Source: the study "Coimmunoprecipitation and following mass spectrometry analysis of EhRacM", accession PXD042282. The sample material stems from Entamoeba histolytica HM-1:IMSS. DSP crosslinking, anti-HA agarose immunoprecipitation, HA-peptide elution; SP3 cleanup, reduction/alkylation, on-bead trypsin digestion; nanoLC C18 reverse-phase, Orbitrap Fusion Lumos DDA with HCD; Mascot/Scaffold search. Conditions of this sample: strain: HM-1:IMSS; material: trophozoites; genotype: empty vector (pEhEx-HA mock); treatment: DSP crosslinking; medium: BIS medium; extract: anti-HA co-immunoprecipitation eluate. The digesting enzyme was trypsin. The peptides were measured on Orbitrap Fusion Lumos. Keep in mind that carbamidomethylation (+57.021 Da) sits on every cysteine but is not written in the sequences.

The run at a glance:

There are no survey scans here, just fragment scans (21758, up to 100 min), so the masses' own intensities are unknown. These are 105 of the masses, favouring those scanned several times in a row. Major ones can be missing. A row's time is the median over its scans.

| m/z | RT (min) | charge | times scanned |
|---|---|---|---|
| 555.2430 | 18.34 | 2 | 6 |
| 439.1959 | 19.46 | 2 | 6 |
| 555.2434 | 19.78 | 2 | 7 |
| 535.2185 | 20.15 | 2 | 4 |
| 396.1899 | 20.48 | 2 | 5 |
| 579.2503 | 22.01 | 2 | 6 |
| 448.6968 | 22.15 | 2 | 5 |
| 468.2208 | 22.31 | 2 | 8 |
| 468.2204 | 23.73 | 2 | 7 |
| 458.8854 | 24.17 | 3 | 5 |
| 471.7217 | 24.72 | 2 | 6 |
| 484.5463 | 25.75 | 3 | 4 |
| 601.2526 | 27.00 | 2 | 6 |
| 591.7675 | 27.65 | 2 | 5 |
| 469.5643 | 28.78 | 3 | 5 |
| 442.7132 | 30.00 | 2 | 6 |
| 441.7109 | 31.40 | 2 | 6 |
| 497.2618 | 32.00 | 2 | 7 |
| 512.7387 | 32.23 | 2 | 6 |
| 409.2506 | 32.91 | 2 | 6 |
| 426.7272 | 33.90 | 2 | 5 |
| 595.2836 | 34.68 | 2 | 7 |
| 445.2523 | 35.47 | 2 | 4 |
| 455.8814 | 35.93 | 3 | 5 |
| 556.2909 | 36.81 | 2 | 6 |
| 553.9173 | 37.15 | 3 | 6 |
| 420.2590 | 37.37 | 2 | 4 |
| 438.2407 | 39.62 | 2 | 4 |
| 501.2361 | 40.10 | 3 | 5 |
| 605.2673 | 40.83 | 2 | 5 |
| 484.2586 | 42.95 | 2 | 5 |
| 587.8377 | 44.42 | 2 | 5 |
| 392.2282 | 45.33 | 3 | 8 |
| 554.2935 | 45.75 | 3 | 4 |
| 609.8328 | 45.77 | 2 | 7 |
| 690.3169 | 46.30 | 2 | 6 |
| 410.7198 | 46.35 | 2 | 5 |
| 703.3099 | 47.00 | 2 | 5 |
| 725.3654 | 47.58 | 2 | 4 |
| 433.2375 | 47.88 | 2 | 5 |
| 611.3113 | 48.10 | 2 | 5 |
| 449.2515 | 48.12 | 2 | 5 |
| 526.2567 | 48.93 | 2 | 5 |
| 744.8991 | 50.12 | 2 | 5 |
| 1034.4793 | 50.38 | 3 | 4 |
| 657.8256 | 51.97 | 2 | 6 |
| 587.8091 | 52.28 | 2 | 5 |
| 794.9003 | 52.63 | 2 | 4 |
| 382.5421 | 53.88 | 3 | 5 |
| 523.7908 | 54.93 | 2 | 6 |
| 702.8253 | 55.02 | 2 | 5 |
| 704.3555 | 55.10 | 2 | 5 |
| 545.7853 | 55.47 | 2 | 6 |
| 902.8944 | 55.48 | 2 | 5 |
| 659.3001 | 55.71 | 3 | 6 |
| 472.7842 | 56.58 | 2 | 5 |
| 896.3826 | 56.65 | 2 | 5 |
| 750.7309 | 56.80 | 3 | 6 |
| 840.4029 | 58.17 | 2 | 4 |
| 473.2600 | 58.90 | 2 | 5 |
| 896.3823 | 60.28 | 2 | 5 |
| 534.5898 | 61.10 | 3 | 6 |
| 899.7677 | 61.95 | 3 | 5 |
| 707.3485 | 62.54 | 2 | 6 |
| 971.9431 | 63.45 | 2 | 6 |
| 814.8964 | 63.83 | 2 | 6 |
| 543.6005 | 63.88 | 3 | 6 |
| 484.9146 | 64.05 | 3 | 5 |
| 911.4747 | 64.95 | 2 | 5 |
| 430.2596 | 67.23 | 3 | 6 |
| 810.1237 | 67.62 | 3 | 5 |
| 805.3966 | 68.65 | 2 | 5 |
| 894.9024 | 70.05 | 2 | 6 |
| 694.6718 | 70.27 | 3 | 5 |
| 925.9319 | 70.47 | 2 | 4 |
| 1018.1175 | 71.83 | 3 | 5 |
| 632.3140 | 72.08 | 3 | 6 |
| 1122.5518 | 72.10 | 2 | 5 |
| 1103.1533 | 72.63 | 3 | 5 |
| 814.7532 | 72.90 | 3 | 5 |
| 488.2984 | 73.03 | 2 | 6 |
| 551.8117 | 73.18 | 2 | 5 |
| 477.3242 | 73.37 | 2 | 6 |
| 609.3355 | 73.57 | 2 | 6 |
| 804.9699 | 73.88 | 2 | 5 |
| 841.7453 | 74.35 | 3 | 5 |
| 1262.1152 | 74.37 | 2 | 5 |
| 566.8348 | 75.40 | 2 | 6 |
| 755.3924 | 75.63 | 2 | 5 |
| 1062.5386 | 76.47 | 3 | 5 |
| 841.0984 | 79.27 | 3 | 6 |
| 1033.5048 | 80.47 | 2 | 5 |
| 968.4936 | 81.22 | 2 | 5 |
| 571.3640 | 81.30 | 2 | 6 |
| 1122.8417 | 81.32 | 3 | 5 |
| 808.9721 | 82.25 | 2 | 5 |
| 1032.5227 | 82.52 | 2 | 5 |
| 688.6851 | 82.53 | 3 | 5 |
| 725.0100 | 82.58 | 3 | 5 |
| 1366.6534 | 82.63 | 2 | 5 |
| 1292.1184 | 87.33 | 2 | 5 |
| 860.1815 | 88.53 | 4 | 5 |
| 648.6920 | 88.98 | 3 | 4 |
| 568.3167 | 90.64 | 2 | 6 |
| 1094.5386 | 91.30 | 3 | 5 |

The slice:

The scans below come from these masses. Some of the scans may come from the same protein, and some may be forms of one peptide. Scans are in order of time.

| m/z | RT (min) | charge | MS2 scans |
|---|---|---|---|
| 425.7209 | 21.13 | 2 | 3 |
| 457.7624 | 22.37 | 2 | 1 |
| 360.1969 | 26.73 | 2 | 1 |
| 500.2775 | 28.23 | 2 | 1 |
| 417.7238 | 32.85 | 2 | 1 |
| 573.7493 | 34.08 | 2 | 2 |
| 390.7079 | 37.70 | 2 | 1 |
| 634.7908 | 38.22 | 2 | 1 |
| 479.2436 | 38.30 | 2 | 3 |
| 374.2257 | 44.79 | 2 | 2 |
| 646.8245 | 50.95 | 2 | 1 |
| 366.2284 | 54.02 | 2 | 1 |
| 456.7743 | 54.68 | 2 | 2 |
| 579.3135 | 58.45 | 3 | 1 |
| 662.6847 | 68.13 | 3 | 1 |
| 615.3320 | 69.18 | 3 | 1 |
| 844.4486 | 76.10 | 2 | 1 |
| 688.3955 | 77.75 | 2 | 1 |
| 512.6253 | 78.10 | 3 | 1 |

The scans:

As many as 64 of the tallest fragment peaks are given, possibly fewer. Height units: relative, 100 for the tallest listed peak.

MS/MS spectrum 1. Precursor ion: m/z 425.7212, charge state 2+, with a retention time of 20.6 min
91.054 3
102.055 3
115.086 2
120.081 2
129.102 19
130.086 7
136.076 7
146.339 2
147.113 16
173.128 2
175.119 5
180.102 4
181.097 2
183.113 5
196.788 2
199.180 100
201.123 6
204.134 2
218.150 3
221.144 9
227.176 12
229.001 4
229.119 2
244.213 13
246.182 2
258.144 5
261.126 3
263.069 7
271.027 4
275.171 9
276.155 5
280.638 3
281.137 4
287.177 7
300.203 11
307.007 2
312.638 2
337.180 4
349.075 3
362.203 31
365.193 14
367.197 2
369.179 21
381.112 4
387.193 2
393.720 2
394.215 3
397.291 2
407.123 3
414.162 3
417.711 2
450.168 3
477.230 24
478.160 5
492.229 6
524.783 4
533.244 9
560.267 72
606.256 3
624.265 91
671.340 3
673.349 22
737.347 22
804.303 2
Proposed sequence: LIM(+15.99)DSGAK - high
Fragment annotation: a2+ 199.180, y6+ 624.265, y6-CH4SO+ 560.267, y4+ 362.203, y5+ 477.230, y7+ 737.347, y7-CH4SO+ 673.349, y7++ 369.179, y1-H2O+ 129.102, y1+ 147.113, b2+ 227.176, y3+ 275.171, internal-M(+15.99)D 263.069, y1-NH3+ 130.086, y2-NH3+ 201.123, y3-NH3+ 258.144, y7-CH4SO++ 337.180, y6-H2O+ 606.256, internal-M(+15.99)DSG 407.123, y2+ 218.150, y6-CH4SO++ 280.638, internal-IM(+15.99) 261.126, p-CH4SO++ 393.720, y6++ 312.638

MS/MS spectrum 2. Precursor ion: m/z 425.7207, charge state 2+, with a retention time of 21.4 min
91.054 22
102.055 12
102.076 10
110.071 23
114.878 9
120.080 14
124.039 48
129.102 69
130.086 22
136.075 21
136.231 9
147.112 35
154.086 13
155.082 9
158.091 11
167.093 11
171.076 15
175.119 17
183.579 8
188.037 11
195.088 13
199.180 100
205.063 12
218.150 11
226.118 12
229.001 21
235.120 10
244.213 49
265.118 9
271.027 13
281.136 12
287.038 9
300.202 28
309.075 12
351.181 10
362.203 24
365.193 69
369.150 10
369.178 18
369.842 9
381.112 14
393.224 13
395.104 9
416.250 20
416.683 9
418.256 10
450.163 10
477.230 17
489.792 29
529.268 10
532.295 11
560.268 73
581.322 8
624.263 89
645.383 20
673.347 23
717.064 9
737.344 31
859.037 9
The same precursor as scan 1. Shared peaks include scan 1's y1+, y2+, y4+, y5+, y6+, y7+ and y7++.
Proposed sequence: LIM(+15.99)DSGAK - high
Fragment annotation: a2+ 199.180, y6+ 624.263, y6-CH4SO+ 560.268, y1-H2O+ 129.102, y1+ 147.112, y7+ 737.344, y4+ 362.203, y7-CH4SO+ 673.347, y1-NH3+ 130.086, y7++ 369.178, y5+ 477.230, y2+ 218.150

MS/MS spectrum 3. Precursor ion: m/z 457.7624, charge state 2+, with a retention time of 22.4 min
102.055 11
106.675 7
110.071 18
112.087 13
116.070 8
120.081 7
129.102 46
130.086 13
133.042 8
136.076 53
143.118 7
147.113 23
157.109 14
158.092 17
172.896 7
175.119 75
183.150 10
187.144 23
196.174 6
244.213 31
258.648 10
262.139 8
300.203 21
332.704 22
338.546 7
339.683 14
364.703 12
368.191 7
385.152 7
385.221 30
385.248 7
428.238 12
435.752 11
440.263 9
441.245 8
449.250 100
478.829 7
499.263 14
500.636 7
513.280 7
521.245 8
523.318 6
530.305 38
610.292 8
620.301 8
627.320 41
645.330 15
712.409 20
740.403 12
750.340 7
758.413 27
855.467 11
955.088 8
Proposed sequence: RLDNQIR - high
Fragment annotation: p-NH3++ 449.250, y1+ 175.119, b5+ 627.320, y4+ 530.305, b3+ 385.221, y6+ 758.413, a6+ 712.409, y1-NH3+ 158.092, y5+ 645.330, y1-H2O+ 157.109, b4+ 499.263, Imm-R-NH3 112.087, b6+ 740.403, b5-NH3+ 610.292, y4-NH3+ 513.280, b3-NH3+ 368.191

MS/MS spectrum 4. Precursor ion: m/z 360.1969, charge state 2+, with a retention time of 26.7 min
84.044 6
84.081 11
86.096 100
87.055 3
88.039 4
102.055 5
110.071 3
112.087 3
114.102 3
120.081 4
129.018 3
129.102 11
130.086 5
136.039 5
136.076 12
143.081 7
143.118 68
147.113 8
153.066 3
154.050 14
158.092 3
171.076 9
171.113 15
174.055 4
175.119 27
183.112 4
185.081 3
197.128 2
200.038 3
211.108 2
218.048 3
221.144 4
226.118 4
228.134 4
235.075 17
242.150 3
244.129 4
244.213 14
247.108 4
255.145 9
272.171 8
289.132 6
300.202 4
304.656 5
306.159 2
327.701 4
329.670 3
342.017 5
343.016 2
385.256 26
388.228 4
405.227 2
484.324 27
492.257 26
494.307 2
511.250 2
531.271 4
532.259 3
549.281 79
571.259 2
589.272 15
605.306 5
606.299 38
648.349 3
Proposed sequence: AVGSVMR - high
Fragment annotation: y5+ 549.281, a2+ 143.118, y1+ 175.119, y4+ 492.257, b2+ 171.113, y2-NH3+ 289.132, y5-H2O+ 531.271, internal-VGS 244.129, b3+ 228.134, internal-VGS-H2O 226.118, y1-NH3+ 158.092, Imm-R-NH3 112.087, y5-NH3+ 532.259, y6+ 648.349, y3+ 405.227, y2+ 306.159

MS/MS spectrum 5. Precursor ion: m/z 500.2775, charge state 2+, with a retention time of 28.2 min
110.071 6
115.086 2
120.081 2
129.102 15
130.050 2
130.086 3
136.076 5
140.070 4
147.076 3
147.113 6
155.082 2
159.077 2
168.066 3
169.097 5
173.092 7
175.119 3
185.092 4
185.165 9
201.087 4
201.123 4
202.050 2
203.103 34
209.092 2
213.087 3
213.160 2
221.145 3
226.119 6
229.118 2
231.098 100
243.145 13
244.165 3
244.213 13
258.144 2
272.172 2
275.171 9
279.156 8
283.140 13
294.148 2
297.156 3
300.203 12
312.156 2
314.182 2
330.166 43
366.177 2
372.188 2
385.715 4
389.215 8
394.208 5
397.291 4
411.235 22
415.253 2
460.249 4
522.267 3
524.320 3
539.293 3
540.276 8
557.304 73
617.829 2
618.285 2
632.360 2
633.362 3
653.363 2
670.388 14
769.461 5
Proposed sequence: TEVIPANKQ - high
Fragment annotation: b2+ 231.098, y5+ 557.304, b3+ 330.166, a2+ 203.103, internal-PANK 411.235, y6+ 670.388, internal-PAN 283.140, internal-NK 243.145, y2+ 275.171, internal-VI-CO 185.165, y5++ 279.156, y3+ 389.215, y5-NH3+ 540.276, internal-PA 169.097, y7+ 769.461, internal-EV-CO 201.123, y4+ 460.249, y1+ 147.076, b2-H2O+ 213.087, b3-H2O+ 312.156, internal-VI 213.160, y1-NH3+ 130.050, internal-ANK 314.182, y2-NH3+ 258.144, y3-NH3+ 372.188, internal-EV 229.118, y6-NH3+ 653.363

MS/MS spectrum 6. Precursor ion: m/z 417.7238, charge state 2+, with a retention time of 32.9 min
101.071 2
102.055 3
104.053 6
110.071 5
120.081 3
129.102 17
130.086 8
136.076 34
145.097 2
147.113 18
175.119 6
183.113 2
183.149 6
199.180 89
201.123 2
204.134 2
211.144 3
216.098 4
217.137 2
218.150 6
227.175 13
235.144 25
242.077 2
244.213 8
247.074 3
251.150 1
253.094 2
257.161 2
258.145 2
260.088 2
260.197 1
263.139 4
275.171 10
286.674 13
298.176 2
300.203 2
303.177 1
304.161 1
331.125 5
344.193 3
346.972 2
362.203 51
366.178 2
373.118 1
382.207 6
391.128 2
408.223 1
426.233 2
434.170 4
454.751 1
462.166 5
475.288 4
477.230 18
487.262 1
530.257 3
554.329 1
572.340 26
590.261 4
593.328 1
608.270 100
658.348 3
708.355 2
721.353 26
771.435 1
Against scan 2, this peptide measures about 15.99 Da lighter. Recurring here: scan 2's y1+, y2+, y4+ and y5+. Moved by the same mass: scan 2's y6+ to 608.270, y7+ to 721.353.
Proposed sequence: LIMDSGAK - high
Fragment annotation: y6+ 608.270, a2+ 199.180, y4+ 362.203, y7+ 721.353, y1+ 147.113, y5+ 477.230, y1-H2O+ 129.102, b2+ 227.175, y3+ 275.171, y1-NH3+ 130.086, y2+ 218.150, Imm-M 104.053, internal-DSGA 331.125, y6-H2O+ 590.261, internal-SGA 216.098, internal-MD 247.074, y4-H2O+ 344.193, y3-NH3+ 258.145, internal-MDSG 391.128, y3-H2O+ 257.161, y2-NH3+ 201.123, internal-DSG-H2O 242.077, internal-DSG 260.088

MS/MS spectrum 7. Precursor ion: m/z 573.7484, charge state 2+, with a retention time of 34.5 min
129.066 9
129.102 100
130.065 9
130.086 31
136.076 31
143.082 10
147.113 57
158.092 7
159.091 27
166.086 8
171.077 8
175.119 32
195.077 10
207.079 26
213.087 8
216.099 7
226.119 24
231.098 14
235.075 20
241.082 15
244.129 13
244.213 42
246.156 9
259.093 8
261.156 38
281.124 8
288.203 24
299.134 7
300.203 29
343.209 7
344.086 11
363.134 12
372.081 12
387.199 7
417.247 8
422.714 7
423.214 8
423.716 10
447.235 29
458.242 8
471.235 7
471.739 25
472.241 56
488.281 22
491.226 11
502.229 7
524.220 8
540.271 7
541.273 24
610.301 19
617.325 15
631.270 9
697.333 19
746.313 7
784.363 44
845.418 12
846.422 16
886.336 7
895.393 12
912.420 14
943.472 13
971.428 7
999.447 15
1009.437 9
Proposed sequence: M(+15.99)SQSSYWNK - high
Fragment annotation: y1-H2O+ 129.102, y1+ 147.113, y6+ 784.363, y2+ 261.156, Imm-Y 136.076, y1-NH3+ 130.086, y3+ 447.235, Imm-W 159.091, a2+ 207.079, b2+ 235.075, y5+ 697.333, y4+ 610.301, y8+ 999.447, y7+ 912.420, y2-NH3+ 244.129, y7-NH3+ 895.393, b3+ 363.134, y8-H2O++ 491.226, b2-CH4SO+ 171.077, b7+ 886.336, b3-CH4SO+ 299.134

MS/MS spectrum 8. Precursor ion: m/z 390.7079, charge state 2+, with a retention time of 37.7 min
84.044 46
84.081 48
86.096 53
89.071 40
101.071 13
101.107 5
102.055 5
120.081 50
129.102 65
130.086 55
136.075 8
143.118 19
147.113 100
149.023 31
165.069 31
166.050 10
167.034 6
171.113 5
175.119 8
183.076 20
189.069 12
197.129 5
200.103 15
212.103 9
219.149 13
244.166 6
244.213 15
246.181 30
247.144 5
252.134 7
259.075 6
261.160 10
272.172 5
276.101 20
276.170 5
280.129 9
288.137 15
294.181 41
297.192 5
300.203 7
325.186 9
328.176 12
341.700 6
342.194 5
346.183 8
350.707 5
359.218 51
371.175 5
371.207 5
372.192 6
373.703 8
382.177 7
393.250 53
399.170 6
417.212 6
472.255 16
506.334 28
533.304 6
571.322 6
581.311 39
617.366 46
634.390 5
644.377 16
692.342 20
Proposed sequence: AQGMVFK - high
Fragment annotation: y1+ 147.113, y1-H2O+ 129.102, y1-NH3+ 130.086, y3+ 393.250, Imm-F 120.081, Imm-K-NH3 84.081, Imm-Q-NH3 84.044, y2+ 294.181, y5+ 581.311, y6-NH3+ 692.342, b2-NH3+ 183.076, b2+ 200.103, internal-GMV 288.137, Imm-Q 101.071, y2-H2O+ 276.170, Imm-K 101.107

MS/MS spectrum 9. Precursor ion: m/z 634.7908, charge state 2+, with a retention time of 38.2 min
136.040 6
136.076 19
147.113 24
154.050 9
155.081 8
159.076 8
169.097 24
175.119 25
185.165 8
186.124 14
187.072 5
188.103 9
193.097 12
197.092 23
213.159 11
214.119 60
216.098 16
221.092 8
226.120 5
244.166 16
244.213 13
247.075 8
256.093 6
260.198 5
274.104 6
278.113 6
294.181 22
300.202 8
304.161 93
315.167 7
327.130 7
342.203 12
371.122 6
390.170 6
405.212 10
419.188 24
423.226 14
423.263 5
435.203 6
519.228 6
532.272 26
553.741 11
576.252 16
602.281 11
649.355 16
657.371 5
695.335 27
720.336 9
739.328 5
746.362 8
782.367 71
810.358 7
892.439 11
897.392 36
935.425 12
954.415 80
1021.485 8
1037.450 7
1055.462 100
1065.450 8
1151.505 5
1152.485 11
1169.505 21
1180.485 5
Proposed sequence: VNTGDSYIDER - high
Fragment annotation: y9+ 1055.462, y2+ 304.161, y8+ 954.415, y6+ 782.367, b2+ 214.119, y7+ 897.392, y5+ 695.335, y4+ 532.272, y1+ 175.119, y3+ 419.188, b2-NH3+ 197.092, y10+ 1169.505, Imm-Y 136.076, internal-NT 216.098, y10-H2O++ 576.252, a2+ 186.124, y10-NH3+ 1152.485, internal-NT-CO 188.103, internal-TG 159.076, b3+ 315.167, y9-H2O+ 1037.450, internal-TGD 274.104, y9-H2O++ 519.228, internal-TGD-H2O 256.093, y10-H2O+ 1151.505

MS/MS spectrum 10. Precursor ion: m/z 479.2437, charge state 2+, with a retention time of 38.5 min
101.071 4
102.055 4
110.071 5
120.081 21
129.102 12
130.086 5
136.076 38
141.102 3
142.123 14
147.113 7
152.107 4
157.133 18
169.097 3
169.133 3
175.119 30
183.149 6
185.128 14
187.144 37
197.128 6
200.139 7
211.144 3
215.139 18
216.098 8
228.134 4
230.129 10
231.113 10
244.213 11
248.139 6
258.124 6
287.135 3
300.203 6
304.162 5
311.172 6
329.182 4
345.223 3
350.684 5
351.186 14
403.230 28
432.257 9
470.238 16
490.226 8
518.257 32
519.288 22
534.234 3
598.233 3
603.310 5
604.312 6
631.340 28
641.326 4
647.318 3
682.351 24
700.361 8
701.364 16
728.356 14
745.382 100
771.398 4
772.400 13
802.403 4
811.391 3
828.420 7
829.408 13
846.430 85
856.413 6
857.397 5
Proposed sequence: QFYSSAVR - high
Fragment annotation: Imm-Y 136.076, y1+ 175.119, y6+ 682.351, y5+ 519.288, Imm-F 120.081, p-H2O++ 470.238, y4+ 432.257, b2-H2O+ 258.124, a2+ 248.139, a1+ 101.071, y3+ 345.223
Apparently also in the isolation window: AIAPIAEDR, 2+, precursor 478.26. Ions: b2+ 185.128, y4+ 490.226, y5+ 603.310, y6+ 700.361, y7+ 771.398

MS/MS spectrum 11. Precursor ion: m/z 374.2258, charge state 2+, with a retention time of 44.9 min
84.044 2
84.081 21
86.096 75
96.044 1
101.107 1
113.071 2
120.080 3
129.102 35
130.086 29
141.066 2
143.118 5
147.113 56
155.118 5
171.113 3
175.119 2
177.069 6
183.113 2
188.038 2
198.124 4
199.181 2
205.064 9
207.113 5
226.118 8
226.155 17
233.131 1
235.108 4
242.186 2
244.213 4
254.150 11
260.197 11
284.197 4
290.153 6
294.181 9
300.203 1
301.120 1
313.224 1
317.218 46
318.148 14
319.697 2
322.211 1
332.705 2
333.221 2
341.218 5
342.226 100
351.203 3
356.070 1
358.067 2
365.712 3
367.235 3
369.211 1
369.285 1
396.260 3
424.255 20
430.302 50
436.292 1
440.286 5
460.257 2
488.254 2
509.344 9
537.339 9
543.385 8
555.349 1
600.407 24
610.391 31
Proposed sequence: M(+15.99)GIIGIK - high
Fragment annotation: p-CH4SO++ 342.226, Imm-L/I 86.096, y1+ 147.113, y4+ 430.302, y3+ 317.218, y1-H2O+ 129.102, y1-NH3+ 130.086, y6+ 600.407, Imm-K-NH3 84.081, b5-CH4SO+ 424.255, b3+ 318.148, b3-CH4SO+ 254.150, y2+ 260.197, b2+ 205.064, b6-CH4SO+ 537.339, y5+ 543.385, a2+ 177.069, a3+ 290.153, internal-GIIG 341.218, internal-GI-CO 143.118, internal-GII 284.197, internal-GI 171.113, p-NH3++ 365.712, b4-CH4SO+ 367.235, b2-CH4SO+ 141.066, b5+ 488.254, y2-H2O+ 242.186, a5+ 460.257, Imm-K 101.107

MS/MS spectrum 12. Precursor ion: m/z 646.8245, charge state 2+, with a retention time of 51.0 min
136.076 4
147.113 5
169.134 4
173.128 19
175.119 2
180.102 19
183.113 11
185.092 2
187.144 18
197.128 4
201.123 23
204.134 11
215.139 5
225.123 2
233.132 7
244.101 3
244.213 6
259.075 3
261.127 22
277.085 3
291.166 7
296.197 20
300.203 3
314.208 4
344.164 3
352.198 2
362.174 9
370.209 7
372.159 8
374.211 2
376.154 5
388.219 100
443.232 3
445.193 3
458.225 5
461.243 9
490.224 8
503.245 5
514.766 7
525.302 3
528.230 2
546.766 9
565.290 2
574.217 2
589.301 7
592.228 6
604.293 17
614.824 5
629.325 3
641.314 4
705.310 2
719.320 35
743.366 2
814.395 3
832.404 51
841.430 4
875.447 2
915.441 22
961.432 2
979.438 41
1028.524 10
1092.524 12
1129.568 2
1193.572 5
Proposed sequence: VTIM(+15.99)LDTDPSGK - high
Fragment annotation: y4+ 388.219, y8+ 832.404, y9+ 979.438, y7+ 719.320, b2+ 201.123, y9-CH4SO+ 915.441, internal-IM(+15.99) 261.127, b3-H2O+ 296.197, a2+ 173.128, internal-TI-CO 187.144, y6+ 604.293, y10+ 1092.524, y2+ 204.134, b2-H2O+ 183.113, y10-CH4SO+ 1028.524, y10++ 546.766, b4+ 461.243, internal-TIM(+15.99) 362.174, y9++ 490.224, y3+ 291.166, y4-H2O+ 370.209, internal-IM(+15.99)-CO 233.132, y10-CH4SO++ 514.766, y11+ 1193.572, internal-TI 215.139, p-CH4SO++ 614.824, y5+ 503.245, y9-CH4SO++ 458.225, internal-M(+15.99)LD 376.154, y1+ 147.113, b8-CH4SO+ 841.430, internal-TI-H2O 197.128, b3+ 314.208, y8-H2O+ 814.395, internal-TIM(+15.99)-H2O 344.164, internal-LDTD 445.193, b4-H2O+ 443.232, y11-CH4SO+ 1129.568, y9-H2O+ 961.432, internal-PS 185.092, internal-IM(+15.99)L 374.211

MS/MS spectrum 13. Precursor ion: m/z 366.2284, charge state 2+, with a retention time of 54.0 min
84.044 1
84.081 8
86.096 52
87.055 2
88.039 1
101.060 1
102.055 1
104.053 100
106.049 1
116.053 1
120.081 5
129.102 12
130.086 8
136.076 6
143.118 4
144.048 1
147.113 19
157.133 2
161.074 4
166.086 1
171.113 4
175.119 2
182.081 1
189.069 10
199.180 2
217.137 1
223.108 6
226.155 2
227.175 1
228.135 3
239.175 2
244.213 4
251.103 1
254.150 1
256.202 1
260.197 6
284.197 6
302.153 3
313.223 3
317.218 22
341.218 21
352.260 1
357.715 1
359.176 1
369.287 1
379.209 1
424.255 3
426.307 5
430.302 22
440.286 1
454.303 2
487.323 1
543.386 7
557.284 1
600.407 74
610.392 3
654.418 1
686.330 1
Compared with scan 11, this peptide measures about 15.99 Da lighter. Shared peaks include that scan's y1+, y2+, y3+, y4+, y5+ and y6+. Moved by the same mass: that scan's b2+ to 189.069, b3+ to 302.153.
Proposed sequence: MGIIGIK - high
Fragment annotation: Imm-M 104.053, y6+ 600.407, Imm-L/I 86.096, y4+ 430.302, y3+ 317.218, internal-GIIG 341.218, y1+ 147.113, y1-H2O+ 129.102, b2+ 189.069, y1-NH3+ 130.086, Imm-K-NH3 84.081, y5+ 543.386, internal-GII 284.197, y2+ 260.197, internal-GI-CO 143.118, internal-GI 171.113, a2+ 161.074, b3+ 302.153, internal-II-CO 199.180, internal-II 227.175, p-NH3++ 357.715

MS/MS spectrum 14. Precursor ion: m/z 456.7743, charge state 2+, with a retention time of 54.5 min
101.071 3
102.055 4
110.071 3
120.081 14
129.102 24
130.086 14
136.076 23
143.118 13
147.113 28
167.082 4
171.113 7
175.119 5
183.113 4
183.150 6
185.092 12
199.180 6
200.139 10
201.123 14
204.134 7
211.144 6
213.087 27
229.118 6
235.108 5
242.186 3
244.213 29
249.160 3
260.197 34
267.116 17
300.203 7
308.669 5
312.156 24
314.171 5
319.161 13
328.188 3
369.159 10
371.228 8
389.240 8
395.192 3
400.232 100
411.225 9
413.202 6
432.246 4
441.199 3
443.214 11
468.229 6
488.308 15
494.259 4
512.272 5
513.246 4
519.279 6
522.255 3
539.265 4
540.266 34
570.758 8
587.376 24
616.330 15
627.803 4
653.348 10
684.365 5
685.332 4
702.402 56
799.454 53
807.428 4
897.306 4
Proposed sequence: IPDVVEIK - high
Fragment annotation: y7++ 400.232, y6+ 702.402, y7+ 799.454, internal-PDVVE 540.266, y2+ 260.197, y1+ 147.113, internal-PD 213.087, y1-H2O+ 129.102, internal-PDV 312.156, y5+ 587.376, y4+ 488.308, internal-VE-CO 201.123, y1-NH3+ 130.086, internal-PD-CO 185.092, internal-DVVE 443.214, b6+ 653.348, internal-PDVV 411.225, y3+ 389.240, y3-H2O+ 371.228, a2+ 183.150, internal-VE 229.118, b2+ 211.144, internal-DVV 314.171, Imm-E 102.055, internal-VVE 328.188, y2-H2O+ 242.186

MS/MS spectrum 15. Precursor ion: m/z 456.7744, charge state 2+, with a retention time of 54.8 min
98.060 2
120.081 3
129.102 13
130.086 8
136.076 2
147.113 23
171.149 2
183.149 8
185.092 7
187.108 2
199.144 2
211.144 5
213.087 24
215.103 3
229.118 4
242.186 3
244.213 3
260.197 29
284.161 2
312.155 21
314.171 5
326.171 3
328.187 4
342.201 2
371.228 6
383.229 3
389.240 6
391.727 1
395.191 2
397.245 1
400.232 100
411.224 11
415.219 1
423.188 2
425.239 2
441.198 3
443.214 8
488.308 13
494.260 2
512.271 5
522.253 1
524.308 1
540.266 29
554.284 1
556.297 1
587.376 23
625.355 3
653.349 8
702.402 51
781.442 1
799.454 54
The same precursor as scan 14 and at about the same time. Recurring here: that scan's y1+, y2+, y3+, y4+, y5+, y6+, y7+ and y7++.
Proposed sequence: IPDVVEIK - high
Fragment annotation: y7++ 400.232, y7+ 799.454, y6+ 702.402, y2+ 260.197, internal-PDVVE 540.266, internal-PD 213.087, y5+ 587.376, y1+ 147.113, internal-PDV 312.155, y1-H2O+ 129.102, y4+ 488.308, internal-PDVV 411.224, b6+ 653.349, internal-DVVE 443.214, y1-NH3+ 130.086, a2+ 183.149, internal-PD-CO 185.092, y3-H2O+ 371.228, y3+ 389.240, b2+ 211.144, internal-DVV 314.171, internal-VE 229.118, internal-VVE 328.187, internal-DV 215.103, a6+ 625.355, b3+ 326.171, y2-H2O+ 242.186, internal-VV 199.144, b4+ 425.239, internal-VEI 342.201, internal-DV-CO 187.108, internal-VV-CO 171.149, b5+ 524.308, a4+ 397.245, y7-H2O+ 781.442

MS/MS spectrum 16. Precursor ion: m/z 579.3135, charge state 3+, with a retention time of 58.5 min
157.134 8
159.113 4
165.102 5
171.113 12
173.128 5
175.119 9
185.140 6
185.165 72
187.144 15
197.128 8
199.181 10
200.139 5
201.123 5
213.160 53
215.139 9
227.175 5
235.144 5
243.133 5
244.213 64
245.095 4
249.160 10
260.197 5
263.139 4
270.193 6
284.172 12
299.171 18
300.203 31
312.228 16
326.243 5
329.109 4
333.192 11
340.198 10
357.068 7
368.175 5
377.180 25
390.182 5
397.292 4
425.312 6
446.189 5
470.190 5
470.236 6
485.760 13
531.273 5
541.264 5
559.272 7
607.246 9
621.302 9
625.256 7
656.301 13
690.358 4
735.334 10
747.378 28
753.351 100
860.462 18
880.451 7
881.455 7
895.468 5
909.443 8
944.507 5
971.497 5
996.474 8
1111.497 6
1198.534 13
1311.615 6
Proposed sequence: LVVILSDSGVPGEGEHK - high
Fragment annotation: y7+ 753.351, a2+ 185.165, b2+ 213.160, y7++ 377.180, b3+ 312.228, y6+ 656.301, y12+ 1198.534, y2+ 284.172, internal-IL-CO 199.181, internal-PGEGEH 607.246, internal-VP 197.128, y10+ 996.474, y9+ 909.443, y13+ 1311.615, b4+ 425.312, y4+ 470.236, y11+ 1111.497, internal-IL 227.175, internal-LS 201.123, y7-H2O++ 368.175, internal-VIL 326.243, internal-PGEGE 470.190, internal-LS-CO 173.128

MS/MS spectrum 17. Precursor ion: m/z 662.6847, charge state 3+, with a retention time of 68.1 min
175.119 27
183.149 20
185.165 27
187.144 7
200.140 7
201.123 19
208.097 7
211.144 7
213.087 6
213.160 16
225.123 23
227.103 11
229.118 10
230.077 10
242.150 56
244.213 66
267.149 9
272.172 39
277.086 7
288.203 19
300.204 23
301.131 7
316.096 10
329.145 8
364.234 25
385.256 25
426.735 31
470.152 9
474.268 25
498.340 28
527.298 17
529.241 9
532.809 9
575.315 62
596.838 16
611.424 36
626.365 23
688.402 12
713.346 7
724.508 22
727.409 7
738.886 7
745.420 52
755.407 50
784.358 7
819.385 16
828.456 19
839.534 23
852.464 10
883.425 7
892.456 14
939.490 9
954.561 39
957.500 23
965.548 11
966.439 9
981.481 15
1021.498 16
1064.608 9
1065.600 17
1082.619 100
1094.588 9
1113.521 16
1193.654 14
Proposed sequence: LLHYVEPIEM(+15.99)GLTGELR - high
Fragment annotation: y5+ 575.315, y7+ 745.420, b6+ 755.407, b7++ 426.735, y1+ 175.119, y4+ 474.268, b3+ 364.234, y9-CH4SO+ 957.500, b5+ 626.365, y2+ 288.203, y8-CH4SO+ 828.456, b4+ 527.298, y9+ 1021.498, y8+ 892.456, y6+ 688.402, b8+ 965.548, b7+ 852.464, b9+ 1094.588, internal-HYVE 529.241, y7-H2O+ 727.409

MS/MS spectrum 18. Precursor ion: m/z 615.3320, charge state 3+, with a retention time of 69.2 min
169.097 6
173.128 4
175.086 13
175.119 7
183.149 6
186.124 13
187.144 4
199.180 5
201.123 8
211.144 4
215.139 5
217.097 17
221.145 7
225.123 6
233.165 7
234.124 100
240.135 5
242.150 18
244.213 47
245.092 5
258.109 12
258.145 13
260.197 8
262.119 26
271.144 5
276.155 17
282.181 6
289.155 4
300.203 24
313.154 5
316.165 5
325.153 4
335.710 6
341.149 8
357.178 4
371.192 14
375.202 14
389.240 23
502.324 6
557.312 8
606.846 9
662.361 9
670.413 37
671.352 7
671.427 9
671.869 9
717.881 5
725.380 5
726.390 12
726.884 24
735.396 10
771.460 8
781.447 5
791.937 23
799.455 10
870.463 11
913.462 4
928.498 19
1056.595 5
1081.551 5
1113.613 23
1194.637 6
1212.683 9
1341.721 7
Proposed sequence: NFLQEVGKEEPAILEK - high
Fragment annotation: a2+ 234.124, y6+ 670.413, b2+ 262.119, y13-NH3++ 726.884, y14++ 791.937, y10+ 1113.613, y3+ 389.240, y8+ 928.498, internal-LQ 242.150, y2+ 276.155, b3+ 375.202, internal-LQE 371.192, internal-GK 186.124, y2-H2O+ 258.145, y13-H2O++ 726.390, internal-QE 258.109, y13++ 735.396, y7+ 799.455, y11+ 1212.683, y11++ 606.846, y12-H2O++ 662.361, y10++ 557.312, y12+ 1341.721, internal-PAI 282.181, internal-PA 169.097, y4+ 502.324, y6++ 335.710, b2-NH3+ 245.092, y9+ 1056.595, y7-H2O+ 781.447, internal-QEV 357.178

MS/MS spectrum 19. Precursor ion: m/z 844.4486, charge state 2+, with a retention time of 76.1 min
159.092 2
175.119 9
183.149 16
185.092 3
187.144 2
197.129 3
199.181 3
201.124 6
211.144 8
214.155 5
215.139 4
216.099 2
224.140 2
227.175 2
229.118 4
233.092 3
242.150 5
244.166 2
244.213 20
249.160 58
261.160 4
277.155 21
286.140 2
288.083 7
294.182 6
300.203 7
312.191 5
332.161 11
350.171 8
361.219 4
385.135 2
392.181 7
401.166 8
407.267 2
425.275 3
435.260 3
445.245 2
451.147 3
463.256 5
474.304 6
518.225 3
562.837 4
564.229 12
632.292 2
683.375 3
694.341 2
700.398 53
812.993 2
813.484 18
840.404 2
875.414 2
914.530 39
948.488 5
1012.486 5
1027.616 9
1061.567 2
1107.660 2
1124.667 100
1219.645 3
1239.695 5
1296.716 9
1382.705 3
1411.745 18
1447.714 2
Proposed sequence: YLDGDPITLPEISVR - high
Fragment annotation: y10+ 1124.667, a2+ 249.160, y6+ 700.398, y8+ 914.530, b2+ 277.155, y13+ 1411.745, y7+ 813.484, internal-PI-CO 183.149, b5+ 564.229, y1+ 175.119, y9+ 1027.616, y12+ 1296.716, internal-PI 211.144, internal-LDGD 401.166, b3+ 392.181, internal-DGD 288.083, y4+ 474.304, internal-PIT-H2O 294.182, internal-IS 201.124, internal-PIT 312.191, y11+ 1239.695, internal-IT 215.139, y10++ 562.837, y3+ 361.219, internal-LD 229.118, internal-IT-H2O 197.129, internal-PITL 425.275, y6-NH3+ 683.375, internal-DGDP 385.135, b8+ 875.414, internal-LDG 286.140, internal-IT-CO 187.144

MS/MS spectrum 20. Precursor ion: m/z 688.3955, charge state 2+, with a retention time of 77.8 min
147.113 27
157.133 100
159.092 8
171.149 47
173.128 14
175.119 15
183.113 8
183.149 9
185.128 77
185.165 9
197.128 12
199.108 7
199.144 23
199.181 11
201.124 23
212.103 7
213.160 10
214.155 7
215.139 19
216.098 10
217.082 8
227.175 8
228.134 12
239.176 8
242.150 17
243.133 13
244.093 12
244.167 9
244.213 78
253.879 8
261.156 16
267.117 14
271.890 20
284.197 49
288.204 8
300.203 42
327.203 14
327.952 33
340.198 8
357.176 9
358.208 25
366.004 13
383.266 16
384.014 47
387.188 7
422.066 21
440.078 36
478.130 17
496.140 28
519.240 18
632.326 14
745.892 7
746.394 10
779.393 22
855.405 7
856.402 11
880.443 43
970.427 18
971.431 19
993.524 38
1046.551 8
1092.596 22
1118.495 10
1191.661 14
Proposed sequence: AIVVLTFIDQEK - high
Fragment annotation: a2+ 157.133, b2+ 185.128, b3+ 284.197, y7+ 880.443, y8+ 993.524, y1+ 147.113, y6+ 779.393, y9+ 1092.596, y4+ 519.240, b4+ 383.266, y10+ 1191.661, y5+ 632.326, internal-IDQ 357.176, y3-NH3+ 387.188

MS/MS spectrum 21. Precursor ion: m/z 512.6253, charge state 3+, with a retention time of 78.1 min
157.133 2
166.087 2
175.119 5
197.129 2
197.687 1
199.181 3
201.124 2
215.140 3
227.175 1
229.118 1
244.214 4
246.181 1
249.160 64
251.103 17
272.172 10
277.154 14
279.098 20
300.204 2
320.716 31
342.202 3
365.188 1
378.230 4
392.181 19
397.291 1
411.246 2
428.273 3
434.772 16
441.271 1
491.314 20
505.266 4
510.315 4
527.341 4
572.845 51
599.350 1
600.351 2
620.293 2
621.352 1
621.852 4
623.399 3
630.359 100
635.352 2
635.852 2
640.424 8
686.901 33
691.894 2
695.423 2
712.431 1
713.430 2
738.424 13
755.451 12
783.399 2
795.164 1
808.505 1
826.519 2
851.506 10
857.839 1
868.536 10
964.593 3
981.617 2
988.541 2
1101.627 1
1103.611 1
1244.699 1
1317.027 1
Proposed sequence: YLDYLIDIVRPR - low; or YLDYIIDIVRPR - low
Mass alone cannot separate the I and L versions.
Fragment annotation (first sequence): y10++ 630.359, a2+ 249.160, y9++ 572.845, y11++ 686.901, y5++ 320.716, internal-DY 279.098, y8++ 491.314, b3+ 392.181, internal-DY-CO 251.103, y7++ 434.772, b2+ 277.154, y6-NH3+ 738.424, y6+ 755.451, y7-NH3+ 851.506, y7+ 868.536, y2+ 272.172, y5+ 640.424, y1+ 175.119, internal-LDYL 505.266, y6++ 378.230, y4-NH3+ 510.315, y4+ 527.341, y3+ 428.273, y5-NH3+ 623.399, internal-LID 342.202, y8-NH3+ 964.593, internal-LI-CO 199.181, y8+ 981.617, internal-LD-CO 201.124, y3-NH3+ 411.246, internal-LI 227.175, internal-LD 229.118, y10-H2O++ 621.352, internal-IDIV 441.271

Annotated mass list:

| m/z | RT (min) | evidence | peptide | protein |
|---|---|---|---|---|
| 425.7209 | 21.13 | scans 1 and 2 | LIM(+15.99)DSGAK | 40S ribosomal protein S3 (C4LT02) |
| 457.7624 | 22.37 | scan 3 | RLDNQIR | 5'-3' exoribonuclease (C4MB40) |
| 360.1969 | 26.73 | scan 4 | AVGSVMR | 40S ribosomal protein S3 (C4LT02) |
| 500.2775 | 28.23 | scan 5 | TEVIPANKQ | 40S ribosomal protein S3 (C4LT02) |
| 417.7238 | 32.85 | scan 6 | LIMDSGAK | 40S ribosomal protein S3 (C4LT02) |
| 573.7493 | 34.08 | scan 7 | M(+15.99)SQSSYWNK | 5'-3' exoribonuclease (C4MB40) |
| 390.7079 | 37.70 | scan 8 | AQGMVFK | 40S ribosomal protein S3 (C4LT02) |
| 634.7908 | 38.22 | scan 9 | VNTGDSYIDER | 5'-3' exoribonuclease (C4MB40) |
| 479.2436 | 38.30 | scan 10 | QFYSSAVR | 40S ribosomal protein S3 (C4LT02) |
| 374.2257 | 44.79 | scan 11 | M(+15.99)GIIGIK | 40S ribosomal protein S3 (C4LT02) |
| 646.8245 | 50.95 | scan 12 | VTIM(+15.99)LDTDPSGK | 40S ribosomal protein S3 (C4LT02) |
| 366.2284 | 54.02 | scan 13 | MGIIGIK | 40S ribosomal protein S3 (C4LT02) |
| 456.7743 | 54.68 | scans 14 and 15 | IPDVVEIK | 40S ribosomal protein S3 (C4LT02) |
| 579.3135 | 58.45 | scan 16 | LVVILSDSGVPGEGEHK | 5'-3' exoribonuclease (C4MB40) |
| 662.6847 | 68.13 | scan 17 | LLHYVEPIEM(+15.99)GLTGELR | 5'-3' exoribonuclease (C4MB40) |
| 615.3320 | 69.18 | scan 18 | NFLQEVGKEEPAILEK | 5'-3' exoribonuclease (C4MB40) |
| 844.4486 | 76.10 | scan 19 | YLDGDPITLPEISVR | 5'-3' exoribonuclease (C4MB40) |
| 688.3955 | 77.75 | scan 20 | AIVVLTFIDQEK | 5'-3' exoribonuclease (C4MB40) |
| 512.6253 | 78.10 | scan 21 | YLDYLIDIVRPR (I or L uncertain) | 5'-3' exoribonuclease (C4MB40) |

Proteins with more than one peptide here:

- Scans 1, 2, 4, 5, 6, 8, 10, 11, 12, 13, 14 and 15: 8 peptides of 40S ribosomal protein S3 (EHI_146340, C4LT02). These scans cover residues 132-146, 161-167, 180-187, 193-211, 218-225 and 236-244 of its 244 residues.
- Scans 3, 7, 9, 16, 17, 18, 19, 20 and 21: 9 peptides of 5'-3' exoribonuclease (EHI_133330, C4MB40). These scans cover residues 108-119, 204-229, 397-412, 424-430, 631-659, 769-783 and 800-810 of its 937 residues.